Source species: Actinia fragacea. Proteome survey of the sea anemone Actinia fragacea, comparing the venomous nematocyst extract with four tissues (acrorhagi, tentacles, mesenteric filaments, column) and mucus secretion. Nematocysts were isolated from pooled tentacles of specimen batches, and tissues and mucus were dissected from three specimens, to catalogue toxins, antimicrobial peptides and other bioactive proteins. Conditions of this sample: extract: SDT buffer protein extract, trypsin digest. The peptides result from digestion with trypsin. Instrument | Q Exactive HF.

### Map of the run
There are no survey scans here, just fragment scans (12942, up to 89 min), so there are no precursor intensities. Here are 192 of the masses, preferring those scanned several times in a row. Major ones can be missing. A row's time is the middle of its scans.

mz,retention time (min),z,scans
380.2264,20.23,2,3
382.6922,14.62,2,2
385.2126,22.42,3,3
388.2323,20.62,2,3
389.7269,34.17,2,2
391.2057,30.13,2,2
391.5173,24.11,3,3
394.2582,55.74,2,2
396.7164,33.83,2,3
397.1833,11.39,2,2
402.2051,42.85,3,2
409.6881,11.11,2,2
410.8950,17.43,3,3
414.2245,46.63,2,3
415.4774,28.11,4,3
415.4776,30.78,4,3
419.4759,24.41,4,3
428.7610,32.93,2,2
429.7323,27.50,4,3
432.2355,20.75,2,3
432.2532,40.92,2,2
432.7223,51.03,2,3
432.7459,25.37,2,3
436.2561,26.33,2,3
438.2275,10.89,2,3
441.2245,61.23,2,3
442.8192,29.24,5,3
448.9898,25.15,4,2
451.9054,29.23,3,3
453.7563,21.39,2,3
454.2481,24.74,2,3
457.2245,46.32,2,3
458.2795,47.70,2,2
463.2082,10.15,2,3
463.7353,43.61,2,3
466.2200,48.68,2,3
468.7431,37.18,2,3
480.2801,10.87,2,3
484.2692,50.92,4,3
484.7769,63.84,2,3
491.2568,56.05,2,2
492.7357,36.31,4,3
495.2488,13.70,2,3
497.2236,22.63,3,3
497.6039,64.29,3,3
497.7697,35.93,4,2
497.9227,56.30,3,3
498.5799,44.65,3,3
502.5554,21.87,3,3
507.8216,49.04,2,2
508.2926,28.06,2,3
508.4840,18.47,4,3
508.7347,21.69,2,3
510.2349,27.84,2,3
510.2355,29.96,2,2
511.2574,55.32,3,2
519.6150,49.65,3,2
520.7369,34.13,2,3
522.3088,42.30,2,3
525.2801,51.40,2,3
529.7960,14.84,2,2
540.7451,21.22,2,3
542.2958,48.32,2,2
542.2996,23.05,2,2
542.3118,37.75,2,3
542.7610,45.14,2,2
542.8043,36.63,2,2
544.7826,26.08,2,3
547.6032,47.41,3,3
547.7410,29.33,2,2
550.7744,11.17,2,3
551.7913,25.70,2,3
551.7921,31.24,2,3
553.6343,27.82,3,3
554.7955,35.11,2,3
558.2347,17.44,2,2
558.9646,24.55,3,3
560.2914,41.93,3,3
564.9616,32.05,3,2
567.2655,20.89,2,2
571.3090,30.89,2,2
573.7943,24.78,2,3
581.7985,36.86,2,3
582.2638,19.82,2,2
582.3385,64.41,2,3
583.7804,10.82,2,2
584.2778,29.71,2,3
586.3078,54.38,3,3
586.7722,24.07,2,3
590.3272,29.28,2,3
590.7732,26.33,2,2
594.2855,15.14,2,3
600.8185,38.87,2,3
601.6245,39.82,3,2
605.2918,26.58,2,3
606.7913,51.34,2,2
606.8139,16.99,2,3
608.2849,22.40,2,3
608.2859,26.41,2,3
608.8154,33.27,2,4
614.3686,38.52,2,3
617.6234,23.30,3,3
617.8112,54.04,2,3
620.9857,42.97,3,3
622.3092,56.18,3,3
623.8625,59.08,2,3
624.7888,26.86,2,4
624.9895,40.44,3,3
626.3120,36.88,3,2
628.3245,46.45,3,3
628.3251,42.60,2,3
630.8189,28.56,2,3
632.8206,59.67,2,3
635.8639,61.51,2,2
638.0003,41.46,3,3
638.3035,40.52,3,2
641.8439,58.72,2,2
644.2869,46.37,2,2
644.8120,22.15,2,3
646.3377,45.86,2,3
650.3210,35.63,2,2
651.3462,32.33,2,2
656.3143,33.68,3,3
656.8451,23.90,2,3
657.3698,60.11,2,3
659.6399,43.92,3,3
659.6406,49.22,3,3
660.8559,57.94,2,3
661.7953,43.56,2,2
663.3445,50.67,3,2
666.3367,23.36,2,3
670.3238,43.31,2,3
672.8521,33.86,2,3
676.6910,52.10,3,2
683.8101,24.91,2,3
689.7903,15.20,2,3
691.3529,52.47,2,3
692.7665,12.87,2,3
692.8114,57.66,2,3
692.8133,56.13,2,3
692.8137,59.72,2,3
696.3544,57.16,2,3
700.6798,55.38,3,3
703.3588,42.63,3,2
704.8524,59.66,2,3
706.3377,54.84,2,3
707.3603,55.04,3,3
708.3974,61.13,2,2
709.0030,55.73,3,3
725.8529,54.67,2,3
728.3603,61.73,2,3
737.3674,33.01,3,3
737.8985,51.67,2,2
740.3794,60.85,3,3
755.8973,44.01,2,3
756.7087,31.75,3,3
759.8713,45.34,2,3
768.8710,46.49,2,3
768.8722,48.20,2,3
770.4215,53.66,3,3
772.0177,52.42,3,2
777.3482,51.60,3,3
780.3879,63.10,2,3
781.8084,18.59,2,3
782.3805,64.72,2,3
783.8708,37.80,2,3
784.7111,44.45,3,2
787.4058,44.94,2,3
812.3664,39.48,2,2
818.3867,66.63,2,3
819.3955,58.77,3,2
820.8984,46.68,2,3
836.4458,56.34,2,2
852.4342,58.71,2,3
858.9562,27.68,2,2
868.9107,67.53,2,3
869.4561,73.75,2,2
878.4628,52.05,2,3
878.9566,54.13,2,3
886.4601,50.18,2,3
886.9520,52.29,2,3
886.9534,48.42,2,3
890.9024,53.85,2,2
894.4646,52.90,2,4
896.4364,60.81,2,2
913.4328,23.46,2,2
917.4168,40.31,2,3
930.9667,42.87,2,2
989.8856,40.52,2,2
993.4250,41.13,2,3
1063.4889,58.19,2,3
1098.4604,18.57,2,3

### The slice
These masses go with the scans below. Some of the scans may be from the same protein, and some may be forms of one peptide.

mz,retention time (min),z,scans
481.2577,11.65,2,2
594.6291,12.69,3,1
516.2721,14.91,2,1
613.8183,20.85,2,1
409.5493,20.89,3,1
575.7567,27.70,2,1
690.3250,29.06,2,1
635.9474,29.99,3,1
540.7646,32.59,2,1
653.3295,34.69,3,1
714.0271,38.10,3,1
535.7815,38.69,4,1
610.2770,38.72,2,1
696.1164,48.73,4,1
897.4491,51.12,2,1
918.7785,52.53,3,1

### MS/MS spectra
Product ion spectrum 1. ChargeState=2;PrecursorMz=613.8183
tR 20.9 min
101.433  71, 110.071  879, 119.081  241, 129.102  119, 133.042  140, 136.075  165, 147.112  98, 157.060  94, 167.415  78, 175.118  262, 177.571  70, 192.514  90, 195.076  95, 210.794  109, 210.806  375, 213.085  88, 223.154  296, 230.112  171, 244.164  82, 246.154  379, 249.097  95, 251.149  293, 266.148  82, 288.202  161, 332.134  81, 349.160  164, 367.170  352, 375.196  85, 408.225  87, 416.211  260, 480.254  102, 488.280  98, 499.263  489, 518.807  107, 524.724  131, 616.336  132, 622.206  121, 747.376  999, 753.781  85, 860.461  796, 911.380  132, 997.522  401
Fragment assignments:
747.376 → y6
110.071 → imm. H
860.461 → y7
499.263 → y8(2+)
997.522 → y8
246.154 → y2
367.170 → b3
223.154 → internal-HL-28
251.149 → internal-HL
175.118 → y1
230.112 → b2
349.160 → b3-18
616.336 → y5
480.254 → b4
488.280 → y4
213.085 → b2-17
375.196 → y3
Peptide: TQHLMQIEAR
Reliability: firm
Source protein: Protocadherin-like protein (LOC116305383, A0A6P8IZC5, Actinia tenebrosa)

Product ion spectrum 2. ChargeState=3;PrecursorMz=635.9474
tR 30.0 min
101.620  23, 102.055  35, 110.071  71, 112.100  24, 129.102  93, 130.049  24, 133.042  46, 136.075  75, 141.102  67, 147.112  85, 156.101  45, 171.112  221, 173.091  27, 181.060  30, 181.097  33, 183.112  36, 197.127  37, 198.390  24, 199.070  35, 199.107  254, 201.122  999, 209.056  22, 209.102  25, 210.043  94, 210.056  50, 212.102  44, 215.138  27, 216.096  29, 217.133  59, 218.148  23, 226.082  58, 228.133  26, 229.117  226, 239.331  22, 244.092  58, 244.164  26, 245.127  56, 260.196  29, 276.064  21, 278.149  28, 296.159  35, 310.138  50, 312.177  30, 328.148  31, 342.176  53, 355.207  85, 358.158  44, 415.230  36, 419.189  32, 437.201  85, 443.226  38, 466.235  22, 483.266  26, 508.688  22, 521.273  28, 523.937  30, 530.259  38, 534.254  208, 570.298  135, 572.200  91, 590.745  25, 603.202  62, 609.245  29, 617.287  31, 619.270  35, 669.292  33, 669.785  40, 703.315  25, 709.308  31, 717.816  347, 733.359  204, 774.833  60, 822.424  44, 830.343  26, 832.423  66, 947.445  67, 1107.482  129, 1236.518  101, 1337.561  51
Fragment assignments:
201.122 → a2
717.816 → y12(2+)
199.107 → internal-PT
229.117 → b2
171.112 → internal-PT-28
733.359 → y6
570.298 → y5
1107.482 → y9
1236.518 → y10
129.102 → y1-18
355.207 → y3
147.112 → y1
136.075 → imm. Y
110.071 → imm. H
947.445 → y8
832.423 → y7
603.202 → internal-PTEC(cam)D
774.833 → y13(2+)
226.082 → internal-EN-18
244.092 → internal-EN
1337.561 → y11
310.138 → internal-PTE-18
133.042 → imm. C(cam)
358.158 → b3
212.102 → internal-NP
102.055 → imm. E
181.097 → internal-PT-18
669.292 → y11(2+)
709.308 → y12-17(2+)
328.148 → internal-PTE
216.096 → internal-SQ
830.343 → y14-18(2+)
483.266 → y4
209.102 → internal-HA
218.148 → y2
466.235 → y4-17
276.064 → internal-C(cam)D
Peptide: DIENPTEC(cam)DVYSQHAK
Reliability: firm
Source protein: Actin-interacting protein 1 (LOC116298675, A0A6P8ICY5, Actinia tenebrosa)

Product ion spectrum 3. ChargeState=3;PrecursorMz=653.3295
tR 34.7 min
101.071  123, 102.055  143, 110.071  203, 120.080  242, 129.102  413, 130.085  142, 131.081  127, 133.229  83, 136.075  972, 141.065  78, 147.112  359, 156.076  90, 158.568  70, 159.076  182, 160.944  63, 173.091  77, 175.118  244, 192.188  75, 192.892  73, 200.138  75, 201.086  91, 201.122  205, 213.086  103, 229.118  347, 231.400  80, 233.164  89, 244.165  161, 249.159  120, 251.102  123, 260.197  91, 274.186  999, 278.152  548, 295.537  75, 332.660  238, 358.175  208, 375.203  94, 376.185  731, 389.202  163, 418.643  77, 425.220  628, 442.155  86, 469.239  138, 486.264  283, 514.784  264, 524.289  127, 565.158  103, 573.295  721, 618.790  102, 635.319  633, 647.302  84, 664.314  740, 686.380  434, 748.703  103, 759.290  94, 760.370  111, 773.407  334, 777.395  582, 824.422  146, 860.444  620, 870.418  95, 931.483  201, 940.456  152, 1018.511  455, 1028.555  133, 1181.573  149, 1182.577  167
Fragment assignments:
274.186 → y2
136.075 → imm. Y
664.314 → b6
573.295 → y5
860.444 → y8
777.395 → b7
1018.511 → y10
686.380 → y6
773.407 → y7
486.264 → y4
175.118 → y1
332.660 → b6(2+)
201.122 → internal-SL
110.071 → imm. H
931.483 → y9
159.076 → internal-SA
1182.577 → y11 isotope
389.202 → b7(2+)
940.456 → b8
1181.573 → y11
469.239 → y4-17
131.081 → internal-SA-28
101.071 → imm. Q
251.102 → internal-YS
760.370 → b7-17
213.086 → internal-PD
141.065 → internal-SA-18
Peptide: IHNGNQLYSASSLSPDVR
Reliability: firm
Source protein: Protocadherin-like protein (LOC116305383, A0A6P8IZC5, Actinia tenebrosa)

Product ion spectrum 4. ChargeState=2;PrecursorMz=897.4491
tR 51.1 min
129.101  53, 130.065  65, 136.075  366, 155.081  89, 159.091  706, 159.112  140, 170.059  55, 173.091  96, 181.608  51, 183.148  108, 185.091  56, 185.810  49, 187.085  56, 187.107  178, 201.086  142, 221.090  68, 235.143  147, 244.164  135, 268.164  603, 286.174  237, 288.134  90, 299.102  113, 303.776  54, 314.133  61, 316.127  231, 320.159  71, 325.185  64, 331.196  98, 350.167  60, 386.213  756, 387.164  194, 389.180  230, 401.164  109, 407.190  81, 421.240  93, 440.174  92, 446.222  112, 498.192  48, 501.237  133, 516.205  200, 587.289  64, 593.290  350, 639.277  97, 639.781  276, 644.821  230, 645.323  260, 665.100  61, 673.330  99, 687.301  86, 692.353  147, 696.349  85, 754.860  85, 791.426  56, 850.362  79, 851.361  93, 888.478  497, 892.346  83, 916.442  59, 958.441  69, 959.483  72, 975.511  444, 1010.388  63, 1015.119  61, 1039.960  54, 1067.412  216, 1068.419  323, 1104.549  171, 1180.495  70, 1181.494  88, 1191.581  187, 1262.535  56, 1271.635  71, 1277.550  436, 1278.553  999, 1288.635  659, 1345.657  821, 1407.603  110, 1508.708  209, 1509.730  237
Fragment assignments:
1345.657 → y13
1288.635 → y12
268.164 → b3-18
888.478 → y8
975.511 → y9
136.075 → imm. Y
593.290 → y5
645.323 → internal-PVVFDS
286.174 → b3
644.821 → y12(2+)
1508.708 → y14
1191.581 → y11
187.107 → b2
1104.549 → y10
692.353 → y6
159.112 → a2
244.164 → y2
446.222 → y4
401.164 → internal-PSES
673.330 → y13(2+)
331.196 → y3
155.081 → internal-GP
754.860 → y14(2+)
407.190 → internal-SVYG
320.159 → internal-VYG
221.090 → internal-YG
587.289 → y11-18(2+)
314.133 → internal-PSE
350.167 → internal-SVY
185.091 → internal-PS
791.426 → y7
129.101 → y1-18
Peptide: VSVYGPSESPVVFDSPK
Reliability: firm
Source protein: Protocadherin-like protein (LOC116305383, A0A6P8IZC5, Actinia tenebrosa)

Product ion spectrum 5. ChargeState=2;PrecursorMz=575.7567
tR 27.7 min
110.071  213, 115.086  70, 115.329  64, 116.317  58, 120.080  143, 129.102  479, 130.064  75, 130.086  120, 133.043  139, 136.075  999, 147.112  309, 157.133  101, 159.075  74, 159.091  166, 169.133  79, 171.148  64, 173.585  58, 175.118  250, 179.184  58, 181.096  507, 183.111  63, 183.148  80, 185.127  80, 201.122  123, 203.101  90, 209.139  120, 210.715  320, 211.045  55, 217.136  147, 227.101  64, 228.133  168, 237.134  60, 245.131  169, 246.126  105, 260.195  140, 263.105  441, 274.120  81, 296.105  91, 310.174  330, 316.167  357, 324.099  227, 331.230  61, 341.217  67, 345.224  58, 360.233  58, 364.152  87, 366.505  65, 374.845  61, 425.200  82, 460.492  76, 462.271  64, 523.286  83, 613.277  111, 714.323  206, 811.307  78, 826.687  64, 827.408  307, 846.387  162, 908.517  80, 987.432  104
Fragment assignments:
136.075 → imm. Y
129.102 → y1-18
310.174 → y2
147.112 → y1
827.408 → y7
324.099 → b2
714.323 → y6
133.043 → imm. C(cam)
130.086 → y1-17
613.277 → y5
987.432 → y8
296.105 → a2
425.200 → y3
Peptide: YC(cam)LTTSDYK
Reliability: firm
Source protein: Actin-interacting protein 1 (LOC116298675, A0A6P8ICY5, Actinia tenebrosa)

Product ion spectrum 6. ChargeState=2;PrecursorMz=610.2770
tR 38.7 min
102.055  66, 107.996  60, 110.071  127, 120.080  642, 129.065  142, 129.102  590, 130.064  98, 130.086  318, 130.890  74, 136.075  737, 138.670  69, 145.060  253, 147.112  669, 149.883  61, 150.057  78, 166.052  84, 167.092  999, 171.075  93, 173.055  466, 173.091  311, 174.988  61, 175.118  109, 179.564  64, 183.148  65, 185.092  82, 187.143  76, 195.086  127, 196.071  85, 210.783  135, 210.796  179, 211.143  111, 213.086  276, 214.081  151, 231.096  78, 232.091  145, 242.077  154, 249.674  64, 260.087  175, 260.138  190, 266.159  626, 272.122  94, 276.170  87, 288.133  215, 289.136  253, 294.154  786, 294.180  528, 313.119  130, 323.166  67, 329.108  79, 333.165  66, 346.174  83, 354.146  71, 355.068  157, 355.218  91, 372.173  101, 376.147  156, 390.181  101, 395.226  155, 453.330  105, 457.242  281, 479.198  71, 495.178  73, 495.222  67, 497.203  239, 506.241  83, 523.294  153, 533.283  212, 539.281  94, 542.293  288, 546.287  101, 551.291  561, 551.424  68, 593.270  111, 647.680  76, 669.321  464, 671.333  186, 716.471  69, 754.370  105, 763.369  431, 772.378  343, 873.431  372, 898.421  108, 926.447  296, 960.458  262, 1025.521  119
Fragment assignments:
147.112 → y1
120.080 → imm. F
129.102 → y1-18
294.180 → y2
173.055 → b2
873.431 → y7
772.378 → y6
130.086 → y1-17
542.293 → y4
960.458 → y8
145.060 → a2
671.333 → y5
260.087 → b3
395.226 → y3
242.077 → b3-18
232.091 → a3
754.370 → y6-18
276.170 → y2-18
329.108 → b4-18
102.055 → imm. E
Peptide: DGSSTTEFTFK
Reliability: firm
Source protein: Protocadherin-like protein (LOC116305383, A0A6P8IZC5, Actinia tenebrosa)

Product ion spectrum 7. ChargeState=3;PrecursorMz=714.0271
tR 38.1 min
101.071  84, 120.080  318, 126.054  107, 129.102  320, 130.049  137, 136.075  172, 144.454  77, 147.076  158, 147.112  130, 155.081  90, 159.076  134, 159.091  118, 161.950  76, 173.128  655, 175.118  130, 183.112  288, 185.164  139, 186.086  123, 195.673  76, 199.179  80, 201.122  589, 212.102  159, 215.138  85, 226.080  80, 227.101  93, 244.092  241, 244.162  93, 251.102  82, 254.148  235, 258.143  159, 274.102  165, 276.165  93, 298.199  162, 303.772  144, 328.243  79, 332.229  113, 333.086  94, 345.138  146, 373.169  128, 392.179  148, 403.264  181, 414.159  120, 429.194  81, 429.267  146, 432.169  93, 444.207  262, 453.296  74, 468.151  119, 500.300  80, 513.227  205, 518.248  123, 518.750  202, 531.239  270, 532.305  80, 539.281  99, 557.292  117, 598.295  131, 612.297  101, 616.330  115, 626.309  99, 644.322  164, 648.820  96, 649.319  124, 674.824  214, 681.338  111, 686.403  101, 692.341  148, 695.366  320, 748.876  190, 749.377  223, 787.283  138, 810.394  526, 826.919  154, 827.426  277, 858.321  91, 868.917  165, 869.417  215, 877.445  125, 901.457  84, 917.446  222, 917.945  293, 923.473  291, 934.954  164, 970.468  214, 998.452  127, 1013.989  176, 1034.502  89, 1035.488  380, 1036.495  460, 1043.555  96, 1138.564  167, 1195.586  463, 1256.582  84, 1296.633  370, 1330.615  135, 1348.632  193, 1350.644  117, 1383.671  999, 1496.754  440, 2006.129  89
Fragment assignments:
1383.671 → y13
173.128 → a2
201.122 → b2
810.394 → y7
1195.586 → y11
1496.754 → y14
1296.633 → y12
129.102 → y1-18
695.366 → y6
923.473 → y8
183.112 → b2-18
827.426 → y16(2+) isotope
444.207 → internal-SQID
254.148 → b3-18
749.377 → y14(2+) isotope
869.417 → y17-17(2+) isotope
970.468 → y19(2+)
748.876 → y14(2+)
403.264 → y4
1013.989 → y20(2+)
136.075 → imm. Y
1138.564 → y10
868.917 → y17-17(2+)
274.102 → internal-SAD
644.322 → b7
934.954 → y18(2+)
258.143 → y5-17(2+)
826.919 → y16(2+)
392.179 → internal-IDY
692.341 → y13(2+)
345.138 → internal-ADTG
159.076 → internal-SA
598.295 → y11(2+)
147.112 → y1
373.169 → internal-DTGV
877.445 → y17(2+)
649.319 → y12(2+) isotope
616.330 → a7
332.229 → y3
626.309 → b7-18
648.820 → y12(2+)
244.162 → a3
1034.502 → y9-17
101.071 → imm. Q
532.305 → y5
Peptide: ISADTGVISTGSQIDYEAGKK
Reliability: good
Source protein: Protocadherin-like protein (LOC116305383, A0A6P8IZC5, Actinia tenebrosa)

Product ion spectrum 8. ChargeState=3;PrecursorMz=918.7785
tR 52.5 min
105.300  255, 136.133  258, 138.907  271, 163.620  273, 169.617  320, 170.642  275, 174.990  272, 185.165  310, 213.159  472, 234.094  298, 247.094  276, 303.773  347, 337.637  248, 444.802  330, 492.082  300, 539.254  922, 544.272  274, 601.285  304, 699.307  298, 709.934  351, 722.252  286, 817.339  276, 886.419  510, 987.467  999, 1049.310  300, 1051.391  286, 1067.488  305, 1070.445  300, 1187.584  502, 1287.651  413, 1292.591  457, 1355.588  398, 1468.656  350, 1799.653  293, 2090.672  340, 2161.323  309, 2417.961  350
Fragment assignments:
987.467 → y9
539.254 → b6
886.419 → y8
1187.584 → y11
1355.588 → b14
1468.656 → b15
1070.445 → b11
544.272 → y5
Peptide: HTGGSVPM(ox)ATDVEGIVTVTDINDNAPK
Reliability: good
Source protein: Protocadherin-like protein (LOC116305383, A0A6P8IZC5, Actinia tenebrosa)

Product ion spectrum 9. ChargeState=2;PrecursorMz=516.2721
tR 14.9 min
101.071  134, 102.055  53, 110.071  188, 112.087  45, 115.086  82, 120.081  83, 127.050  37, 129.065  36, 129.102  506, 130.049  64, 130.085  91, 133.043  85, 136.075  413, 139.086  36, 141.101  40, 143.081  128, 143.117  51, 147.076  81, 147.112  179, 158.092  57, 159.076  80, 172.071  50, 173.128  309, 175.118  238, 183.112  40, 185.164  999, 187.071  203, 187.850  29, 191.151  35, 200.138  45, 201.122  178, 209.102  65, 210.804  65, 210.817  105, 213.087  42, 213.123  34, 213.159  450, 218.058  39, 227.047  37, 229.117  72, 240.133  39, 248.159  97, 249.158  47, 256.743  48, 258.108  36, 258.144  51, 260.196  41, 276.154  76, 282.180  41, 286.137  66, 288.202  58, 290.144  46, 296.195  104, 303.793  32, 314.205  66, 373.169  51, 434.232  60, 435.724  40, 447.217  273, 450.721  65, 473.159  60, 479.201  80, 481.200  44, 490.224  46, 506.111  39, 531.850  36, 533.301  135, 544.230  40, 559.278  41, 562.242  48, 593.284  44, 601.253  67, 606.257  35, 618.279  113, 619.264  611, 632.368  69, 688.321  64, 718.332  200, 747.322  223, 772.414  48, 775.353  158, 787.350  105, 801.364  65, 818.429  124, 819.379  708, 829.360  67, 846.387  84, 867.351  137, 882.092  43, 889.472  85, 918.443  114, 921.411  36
Fragment assignments:
185.164 → a2
819.379 → y8
619.264 → y6
129.102 → y1-18
213.159 → b2
173.128 → internal-VT-28
447.217 → y4
718.332 → y7
147.112 → y1
201.122 → internal-VT
918.443 → y9
296.195 → b3-18
130.085 → y1-17
276.154 → y2
601.253 → y6-18
314.205 → b3
801.364 → y8-18
450.721 → y9-18(2+)
102.055 → imm. E
373.169 → y3-17
258.144 → y2-18
172.071 → internal-GN
562.242 → y5
183.112 → internal-VT-18
544.230 → y5-18
Peptide: IVTVGDGNEK
Reliability: firm
Source protein: Actin-interacting protein 1 (LOC116298675, A0A6P8ICY5, Actinia tenebrosa)

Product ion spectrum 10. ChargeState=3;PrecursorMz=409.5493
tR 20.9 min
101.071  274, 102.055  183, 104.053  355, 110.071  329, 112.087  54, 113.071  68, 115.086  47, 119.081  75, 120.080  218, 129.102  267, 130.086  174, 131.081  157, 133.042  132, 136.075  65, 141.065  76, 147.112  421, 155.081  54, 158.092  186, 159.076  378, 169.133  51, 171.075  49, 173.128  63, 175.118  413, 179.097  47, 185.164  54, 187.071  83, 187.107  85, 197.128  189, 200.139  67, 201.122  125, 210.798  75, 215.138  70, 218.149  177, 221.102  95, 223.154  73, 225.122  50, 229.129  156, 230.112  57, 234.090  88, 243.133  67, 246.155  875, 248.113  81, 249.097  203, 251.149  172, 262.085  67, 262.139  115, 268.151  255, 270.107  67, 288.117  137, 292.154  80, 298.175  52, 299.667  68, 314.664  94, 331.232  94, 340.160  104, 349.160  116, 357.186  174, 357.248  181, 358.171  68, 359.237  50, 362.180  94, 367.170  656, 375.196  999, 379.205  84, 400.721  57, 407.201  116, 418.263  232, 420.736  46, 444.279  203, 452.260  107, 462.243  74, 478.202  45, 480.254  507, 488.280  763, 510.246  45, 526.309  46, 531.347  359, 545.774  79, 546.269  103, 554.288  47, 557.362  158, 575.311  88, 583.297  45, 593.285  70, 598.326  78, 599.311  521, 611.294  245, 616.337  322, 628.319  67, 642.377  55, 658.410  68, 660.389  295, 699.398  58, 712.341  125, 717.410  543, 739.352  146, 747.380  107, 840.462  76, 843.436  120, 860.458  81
The same neutral mass as scan 1, at another charge and at about the same time. Recurring here: that scan's b4, y1, y2, y3, y4, y5, y6 and y7.
Fragment assignments:
375.196 → y3
246.155 → y2
488.280 → y4
367.170 → b3
599.311 → y5-17
480.254 → b4
175.118 → y1
104.053 → imm. M
110.071 → imm. H
616.337 → y5
101.071 → imm. Q
611.294 → b5
158.092 → y1-17
102.055 → imm. E
357.186 → y3-18
251.149 → internal-HL
229.129 → y2-17
739.352 → b6
843.436 → y7-17
349.160 → b3-18
747.380 → y6
452.260 → a4
379.205 → internal-QHL
860.458 → y7
598.326 → y5-18
462.243 → b4-18
223.154 → internal-HL-28
593.285 → b5-18
215.138 → internal-IE-28
358.171 → y3-17
299.667 → y5-18(2+)
243.133 → internal-IE
230.112 → b2
112.087 → imm. R-17
225.122 → internal-IE-18
554.288 → y9-18(2+)
179.097 → y3-18(2+)
510.246 → internal-QHLM
583.297 → a5
Peptide: TQHLMQIEAR
Reliability: firm
Source protein: Protocadherin-like protein (LOC116305383, A0A6P8IZC5, Actinia tenebrosa)

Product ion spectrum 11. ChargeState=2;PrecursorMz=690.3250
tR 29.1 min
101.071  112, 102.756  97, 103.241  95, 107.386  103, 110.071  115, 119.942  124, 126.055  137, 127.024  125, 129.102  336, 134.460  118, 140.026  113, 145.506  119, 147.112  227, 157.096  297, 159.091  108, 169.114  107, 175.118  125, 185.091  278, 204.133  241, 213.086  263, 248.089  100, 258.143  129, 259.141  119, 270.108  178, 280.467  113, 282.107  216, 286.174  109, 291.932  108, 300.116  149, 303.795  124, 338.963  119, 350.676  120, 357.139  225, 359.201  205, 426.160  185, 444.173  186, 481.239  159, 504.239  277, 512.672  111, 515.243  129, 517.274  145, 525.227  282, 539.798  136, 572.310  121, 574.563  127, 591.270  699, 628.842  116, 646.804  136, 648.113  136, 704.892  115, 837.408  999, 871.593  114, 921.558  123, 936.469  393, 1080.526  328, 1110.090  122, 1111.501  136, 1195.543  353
Fragment assignments:
837.408 → y9
591.270 → y7
936.469 → y10
1195.543 → y13
129.102 → y1-18
1080.526 → y12
157.096 → a2
525.227 → b6-18
185.091 → b2
504.239 → y6
213.086 → internal-PD
204.133 → y2
147.112 → y1
357.139 → b4
282.107 → b3-18
444.173 → b5
426.160 → b5-18
270.108 → internal-PDG
300.116 → b3
646.804 → y14(2+)
Peptide: SPDGSVFVSGGADGK
Reliability: firm
Source protein: Actin-interacting protein 1 (LOC116298675, A0A6P8ICY5, Actinia tenebrosa)

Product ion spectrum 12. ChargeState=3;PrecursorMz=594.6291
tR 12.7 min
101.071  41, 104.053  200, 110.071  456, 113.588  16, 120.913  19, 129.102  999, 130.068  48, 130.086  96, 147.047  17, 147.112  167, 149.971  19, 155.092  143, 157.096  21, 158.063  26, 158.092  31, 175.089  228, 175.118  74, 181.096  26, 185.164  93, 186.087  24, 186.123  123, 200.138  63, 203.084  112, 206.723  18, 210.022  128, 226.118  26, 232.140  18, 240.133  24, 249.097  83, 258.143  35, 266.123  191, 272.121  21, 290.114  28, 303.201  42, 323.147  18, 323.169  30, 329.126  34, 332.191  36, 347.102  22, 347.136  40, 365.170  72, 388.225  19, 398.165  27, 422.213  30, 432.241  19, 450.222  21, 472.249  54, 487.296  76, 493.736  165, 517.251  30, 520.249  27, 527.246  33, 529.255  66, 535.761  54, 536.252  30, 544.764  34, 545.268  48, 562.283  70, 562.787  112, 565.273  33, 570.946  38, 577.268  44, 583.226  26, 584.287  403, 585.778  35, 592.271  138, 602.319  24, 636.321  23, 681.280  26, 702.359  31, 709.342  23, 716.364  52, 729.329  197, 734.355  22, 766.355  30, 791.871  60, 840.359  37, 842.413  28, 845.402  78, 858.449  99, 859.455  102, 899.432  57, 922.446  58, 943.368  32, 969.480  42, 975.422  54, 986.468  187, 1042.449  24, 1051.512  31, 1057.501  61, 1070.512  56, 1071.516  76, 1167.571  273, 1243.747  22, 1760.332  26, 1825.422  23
Fragment assignments:
584.287 → y10(2+)
1167.571 → y10
845.402 → y7
487.296 → y4
175.118 → y1
200.138 → b2
791.871 → y14(2+)
1070.512 → y9
535.761 → y9(2+)
716.364 → y6
101.071 → imm. Q
570.946 → y15(3+)
527.246 → y9-17(2+)
158.092 → y1-17
602.319 → y5
734.355 → y13(2+)
388.225 → y3
Peptide: AKDDGKPPQENDVNVR
Reliability: firm
Source protein: Protocadherin-like protein (LOC116305383, A0A6P8IZC5, Actinia tenebrosa)

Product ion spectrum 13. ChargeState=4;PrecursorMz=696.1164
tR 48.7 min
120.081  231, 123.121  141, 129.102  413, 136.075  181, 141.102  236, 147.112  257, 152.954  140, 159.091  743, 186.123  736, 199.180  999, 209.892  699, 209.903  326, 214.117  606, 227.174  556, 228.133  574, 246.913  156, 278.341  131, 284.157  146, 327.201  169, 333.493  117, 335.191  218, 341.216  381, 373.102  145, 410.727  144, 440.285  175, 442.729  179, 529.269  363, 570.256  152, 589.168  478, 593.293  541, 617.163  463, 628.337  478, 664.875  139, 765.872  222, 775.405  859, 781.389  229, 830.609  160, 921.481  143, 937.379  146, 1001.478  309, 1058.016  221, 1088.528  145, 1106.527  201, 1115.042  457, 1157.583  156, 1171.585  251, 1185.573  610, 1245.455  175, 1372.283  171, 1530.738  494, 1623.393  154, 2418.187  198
Fragment assignments:
199.180 → a2
1185.573 → y11
227.174 → b2
593.293 → y11(2+)
1530.738 → y14
1115.042 → y20(2+)
129.102 → y1-18
341.216 → b3
1001.478 → y18(2+)
147.112 → y1
1171.585 → y21(2+)
120.081 → imm. F
781.389 → y21(3+)
765.872 → y14(2+)
1058.016 → y19(2+)
1106.527 → y20-17(2+)
442.729 → y8-18(2+)
440.285 → b4
327.201 → internal-INV
1088.528 → y10
Peptide: IINVININDNKPTFPGEEGGQIDRK
Reliability: good
Source protein: Protocadherin-like protein (LOC116305383, A0A6P8IZC5, Actinia tenebrosa)

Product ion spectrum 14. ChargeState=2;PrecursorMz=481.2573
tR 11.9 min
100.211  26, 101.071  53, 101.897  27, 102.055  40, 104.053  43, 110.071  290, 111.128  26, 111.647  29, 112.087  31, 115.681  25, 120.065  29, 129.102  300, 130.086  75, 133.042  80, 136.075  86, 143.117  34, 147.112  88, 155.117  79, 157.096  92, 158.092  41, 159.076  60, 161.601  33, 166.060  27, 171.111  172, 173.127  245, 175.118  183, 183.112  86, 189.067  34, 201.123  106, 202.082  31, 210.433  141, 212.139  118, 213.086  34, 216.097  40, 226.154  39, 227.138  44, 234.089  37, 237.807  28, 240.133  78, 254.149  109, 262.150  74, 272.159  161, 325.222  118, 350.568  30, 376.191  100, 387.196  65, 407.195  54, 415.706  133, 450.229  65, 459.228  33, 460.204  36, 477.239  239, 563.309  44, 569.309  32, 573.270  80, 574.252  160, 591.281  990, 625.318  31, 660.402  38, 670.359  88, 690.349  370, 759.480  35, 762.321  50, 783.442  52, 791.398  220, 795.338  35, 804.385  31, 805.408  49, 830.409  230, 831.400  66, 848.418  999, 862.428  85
Fragment assignments:
848.418 → y8
591.281 → y5
690.349 → y6
173.127 → internal-TV-28
477.239 → y4
830.409 → y8-18
791.398 → y7
175.118 → y1
171.111 → b2
272.159 → b3
574.252 → y5-17
415.706 → y8-18(2+)
254.149 → b3-18
201.123 → internal-TV
376.191 → y3
183.112 → internal-TV-18
573.270 → y5-18
262.150 → y2
387.196 → y7-18(2+)
159.076 → internal-GT
158.092 → y1-17
216.097 → internal-NT
143.117 → a2
459.228 → y4-18
202.082 → internal-NS
112.087 → imm. R-17
Peptide: IGTVNTNSR
Reliability: firm
Source protein: Protocadherin-like protein (LOC116305383, A0A6P8IZC5, Actinia tenebrosa)

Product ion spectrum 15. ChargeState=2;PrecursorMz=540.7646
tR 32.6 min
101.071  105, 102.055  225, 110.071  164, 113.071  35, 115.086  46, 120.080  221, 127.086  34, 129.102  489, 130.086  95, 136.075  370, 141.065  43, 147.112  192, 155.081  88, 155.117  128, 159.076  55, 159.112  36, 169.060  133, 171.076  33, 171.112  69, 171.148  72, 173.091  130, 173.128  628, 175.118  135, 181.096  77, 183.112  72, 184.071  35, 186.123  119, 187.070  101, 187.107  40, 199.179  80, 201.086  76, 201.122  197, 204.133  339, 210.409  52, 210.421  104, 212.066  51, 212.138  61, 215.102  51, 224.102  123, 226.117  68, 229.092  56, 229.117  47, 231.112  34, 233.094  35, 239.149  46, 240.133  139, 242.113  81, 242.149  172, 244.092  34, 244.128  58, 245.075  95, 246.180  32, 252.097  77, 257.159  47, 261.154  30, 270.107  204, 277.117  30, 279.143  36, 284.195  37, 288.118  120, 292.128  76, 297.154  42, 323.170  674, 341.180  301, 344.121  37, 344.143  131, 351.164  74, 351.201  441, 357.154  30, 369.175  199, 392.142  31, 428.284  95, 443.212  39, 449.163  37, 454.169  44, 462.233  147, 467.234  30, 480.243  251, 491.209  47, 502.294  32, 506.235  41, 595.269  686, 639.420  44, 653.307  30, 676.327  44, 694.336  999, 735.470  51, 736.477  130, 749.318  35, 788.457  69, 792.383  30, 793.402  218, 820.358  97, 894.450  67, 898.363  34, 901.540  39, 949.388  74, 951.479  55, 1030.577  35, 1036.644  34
Fragment assignments:
694.336 → y6
595.269 → y5
173.128 → internal-TV-28
129.102 → y1-18
351.201 → y3
204.133 → y2
480.243 → y4
102.055 → a1
120.080 → imm. F
793.402 → y7
270.107 → b3-18
369.175 → b4-18
201.122 → internal-TV
147.112 → y1
462.233 → y4-18
169.060 → b2-18
344.143 → internal-VDE
288.118 → b3
186.123 → y2-18
187.070 → b2
130.086 → y1-17
245.075 → internal-DE
183.112 → internal-TV-18
894.450 → y8
159.076 → a2
951.479 → y9
215.102 → internal-VD
491.209 → internal-VDEF
676.327 → y6-18
187.107 → y2-17
443.212 → internal-VVDE
449.163 → internal-DEFG
392.142 → internal-DEF
467.234 → y9-18(2+)
277.117 → internal-EF
Peptide: EGTVVDEFGK
Reliability: firm
Source protein: Actin-interacting protein 1 (LOC116298675, A0A6P8ICY5, Actinia tenebrosa)

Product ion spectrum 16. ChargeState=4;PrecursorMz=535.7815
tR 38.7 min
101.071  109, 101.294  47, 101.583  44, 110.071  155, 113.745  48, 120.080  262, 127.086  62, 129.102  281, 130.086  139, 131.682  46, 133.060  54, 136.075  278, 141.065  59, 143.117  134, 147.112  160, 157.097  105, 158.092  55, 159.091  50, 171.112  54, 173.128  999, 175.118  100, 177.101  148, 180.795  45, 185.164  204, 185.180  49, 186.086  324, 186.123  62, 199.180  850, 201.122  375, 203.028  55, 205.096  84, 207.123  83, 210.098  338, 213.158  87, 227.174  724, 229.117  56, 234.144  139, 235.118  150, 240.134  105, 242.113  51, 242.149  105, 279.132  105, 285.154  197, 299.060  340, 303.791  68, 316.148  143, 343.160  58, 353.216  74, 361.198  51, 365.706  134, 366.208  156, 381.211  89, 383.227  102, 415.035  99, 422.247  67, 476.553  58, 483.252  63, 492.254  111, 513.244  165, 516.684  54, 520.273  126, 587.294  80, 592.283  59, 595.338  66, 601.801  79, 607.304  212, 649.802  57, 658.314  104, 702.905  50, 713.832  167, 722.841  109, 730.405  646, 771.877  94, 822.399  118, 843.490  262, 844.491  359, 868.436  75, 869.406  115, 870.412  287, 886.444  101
Fragment assignments:
186.086 → b2
129.102 → y1-18
120.080 → imm. F
607.304 → y5
285.154 → b3
713.832 → y12-17(2+)
147.112 → y1
110.071 → imm. H
234.144 → y2
130.086 → y1-17
822.399 → y14(2+)
492.254 → internal-HKPE
101.071 → imm. Q
658.314 → y11(2+)
771.877 → y13(2+)
381.211 → y3
587.294 → b16(3+)
592.283 → y10-17(2+)
343.160 → internal-VQD
649.802 → y11-17(2+)
158.092 → a2
Peptide: ANVIVTVQDVNDHKPEFSK
Reliability: firm
Source protein: Protocadherin-like protein (LOC116305383, A0A6P8IZC5, Actinia tenebrosa)

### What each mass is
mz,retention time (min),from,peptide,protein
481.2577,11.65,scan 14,IGTVNTNSR,Protocadherin-like protein (A0A6P8IZC5)
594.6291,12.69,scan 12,AKDDGKPPQENDVNVR,Protocadherin-like protein (A0A6P8IZC5)
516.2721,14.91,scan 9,IVTVGDGNEK,Actin-interacting protein 1 (A0A6P8ICY5)
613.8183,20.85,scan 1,TQHLMQIEAR,Protocadherin-like protein (A0A6P8IZC5)
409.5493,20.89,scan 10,TQHLMQIEAR,Protocadherin-like protein (A0A6P8IZC5)
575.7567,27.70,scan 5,YC(cam)LTTSDYK,Actin-interacting protein 1 (A0A6P8ICY5)
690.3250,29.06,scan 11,SPDGSVFVSGGADGK,Actin-interacting protein 1 (A0A6P8ICY5)
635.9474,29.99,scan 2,DIENPTEC(cam)DVYSQHAK,Actin-interacting protein 1 (A0A6P8ICY5)
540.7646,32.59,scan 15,EGTVVDEFGK,Actin-interacting protein 1 (A0A6P8ICY5)
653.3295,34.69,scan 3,IHNGNQLYSASSLSPDVR,Protocadherin-like protein (A0A6P8IZC5)
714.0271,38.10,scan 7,ISADTGVISTGSQIDYEAGKK,Protocadherin-like protein (A0A6P8IZC5)
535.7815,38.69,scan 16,ANVIVTVQDVNDHKPEFSK,Protocadherin-like protein (A0A6P8IZC5)
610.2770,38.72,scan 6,DGSSTTEFTFK,Protocadherin-like protein (A0A6P8IZC5)
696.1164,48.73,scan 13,IINVININDNKPTFPGEEGGQIDRK,Protocadherin-like protein (A0A6P8IZC5)
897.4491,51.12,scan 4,VSVYGPSESPVVFDSPK,Protocadherin-like protein (A0A6P8IZC5)
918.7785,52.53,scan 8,HTGGSVPM(ox)ATDVEGIVTVTDINDNAPK,Protocadherin-like protein (A0A6P8IZC5)

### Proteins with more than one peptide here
- Scans 1, 3, 4, 6, 7, 8, 10, 12, 13, 14 and 16: 10 peptides of Protocadherin-like protein (LOC116305383, A0A6P8IZC5, Actinia tenebrosa). These scans cover residues 864-882, 930-947, 970-986, 1062-1088, 1173-1183, 1589-1613, 1682-1697, 1807-1815, 2190-2199 and 2496-2516 of its 4373 residues.
- Scans 2, 5, 9, 11 and 15: 5 peptides of Actin-interacting protein 1 (LOC116298675, A0A6P8ICY5, Actinia tenebrosa). These scans cover residues 44-59, 117-126, 198-212, 220-229 and 514-522 of its 607 residues.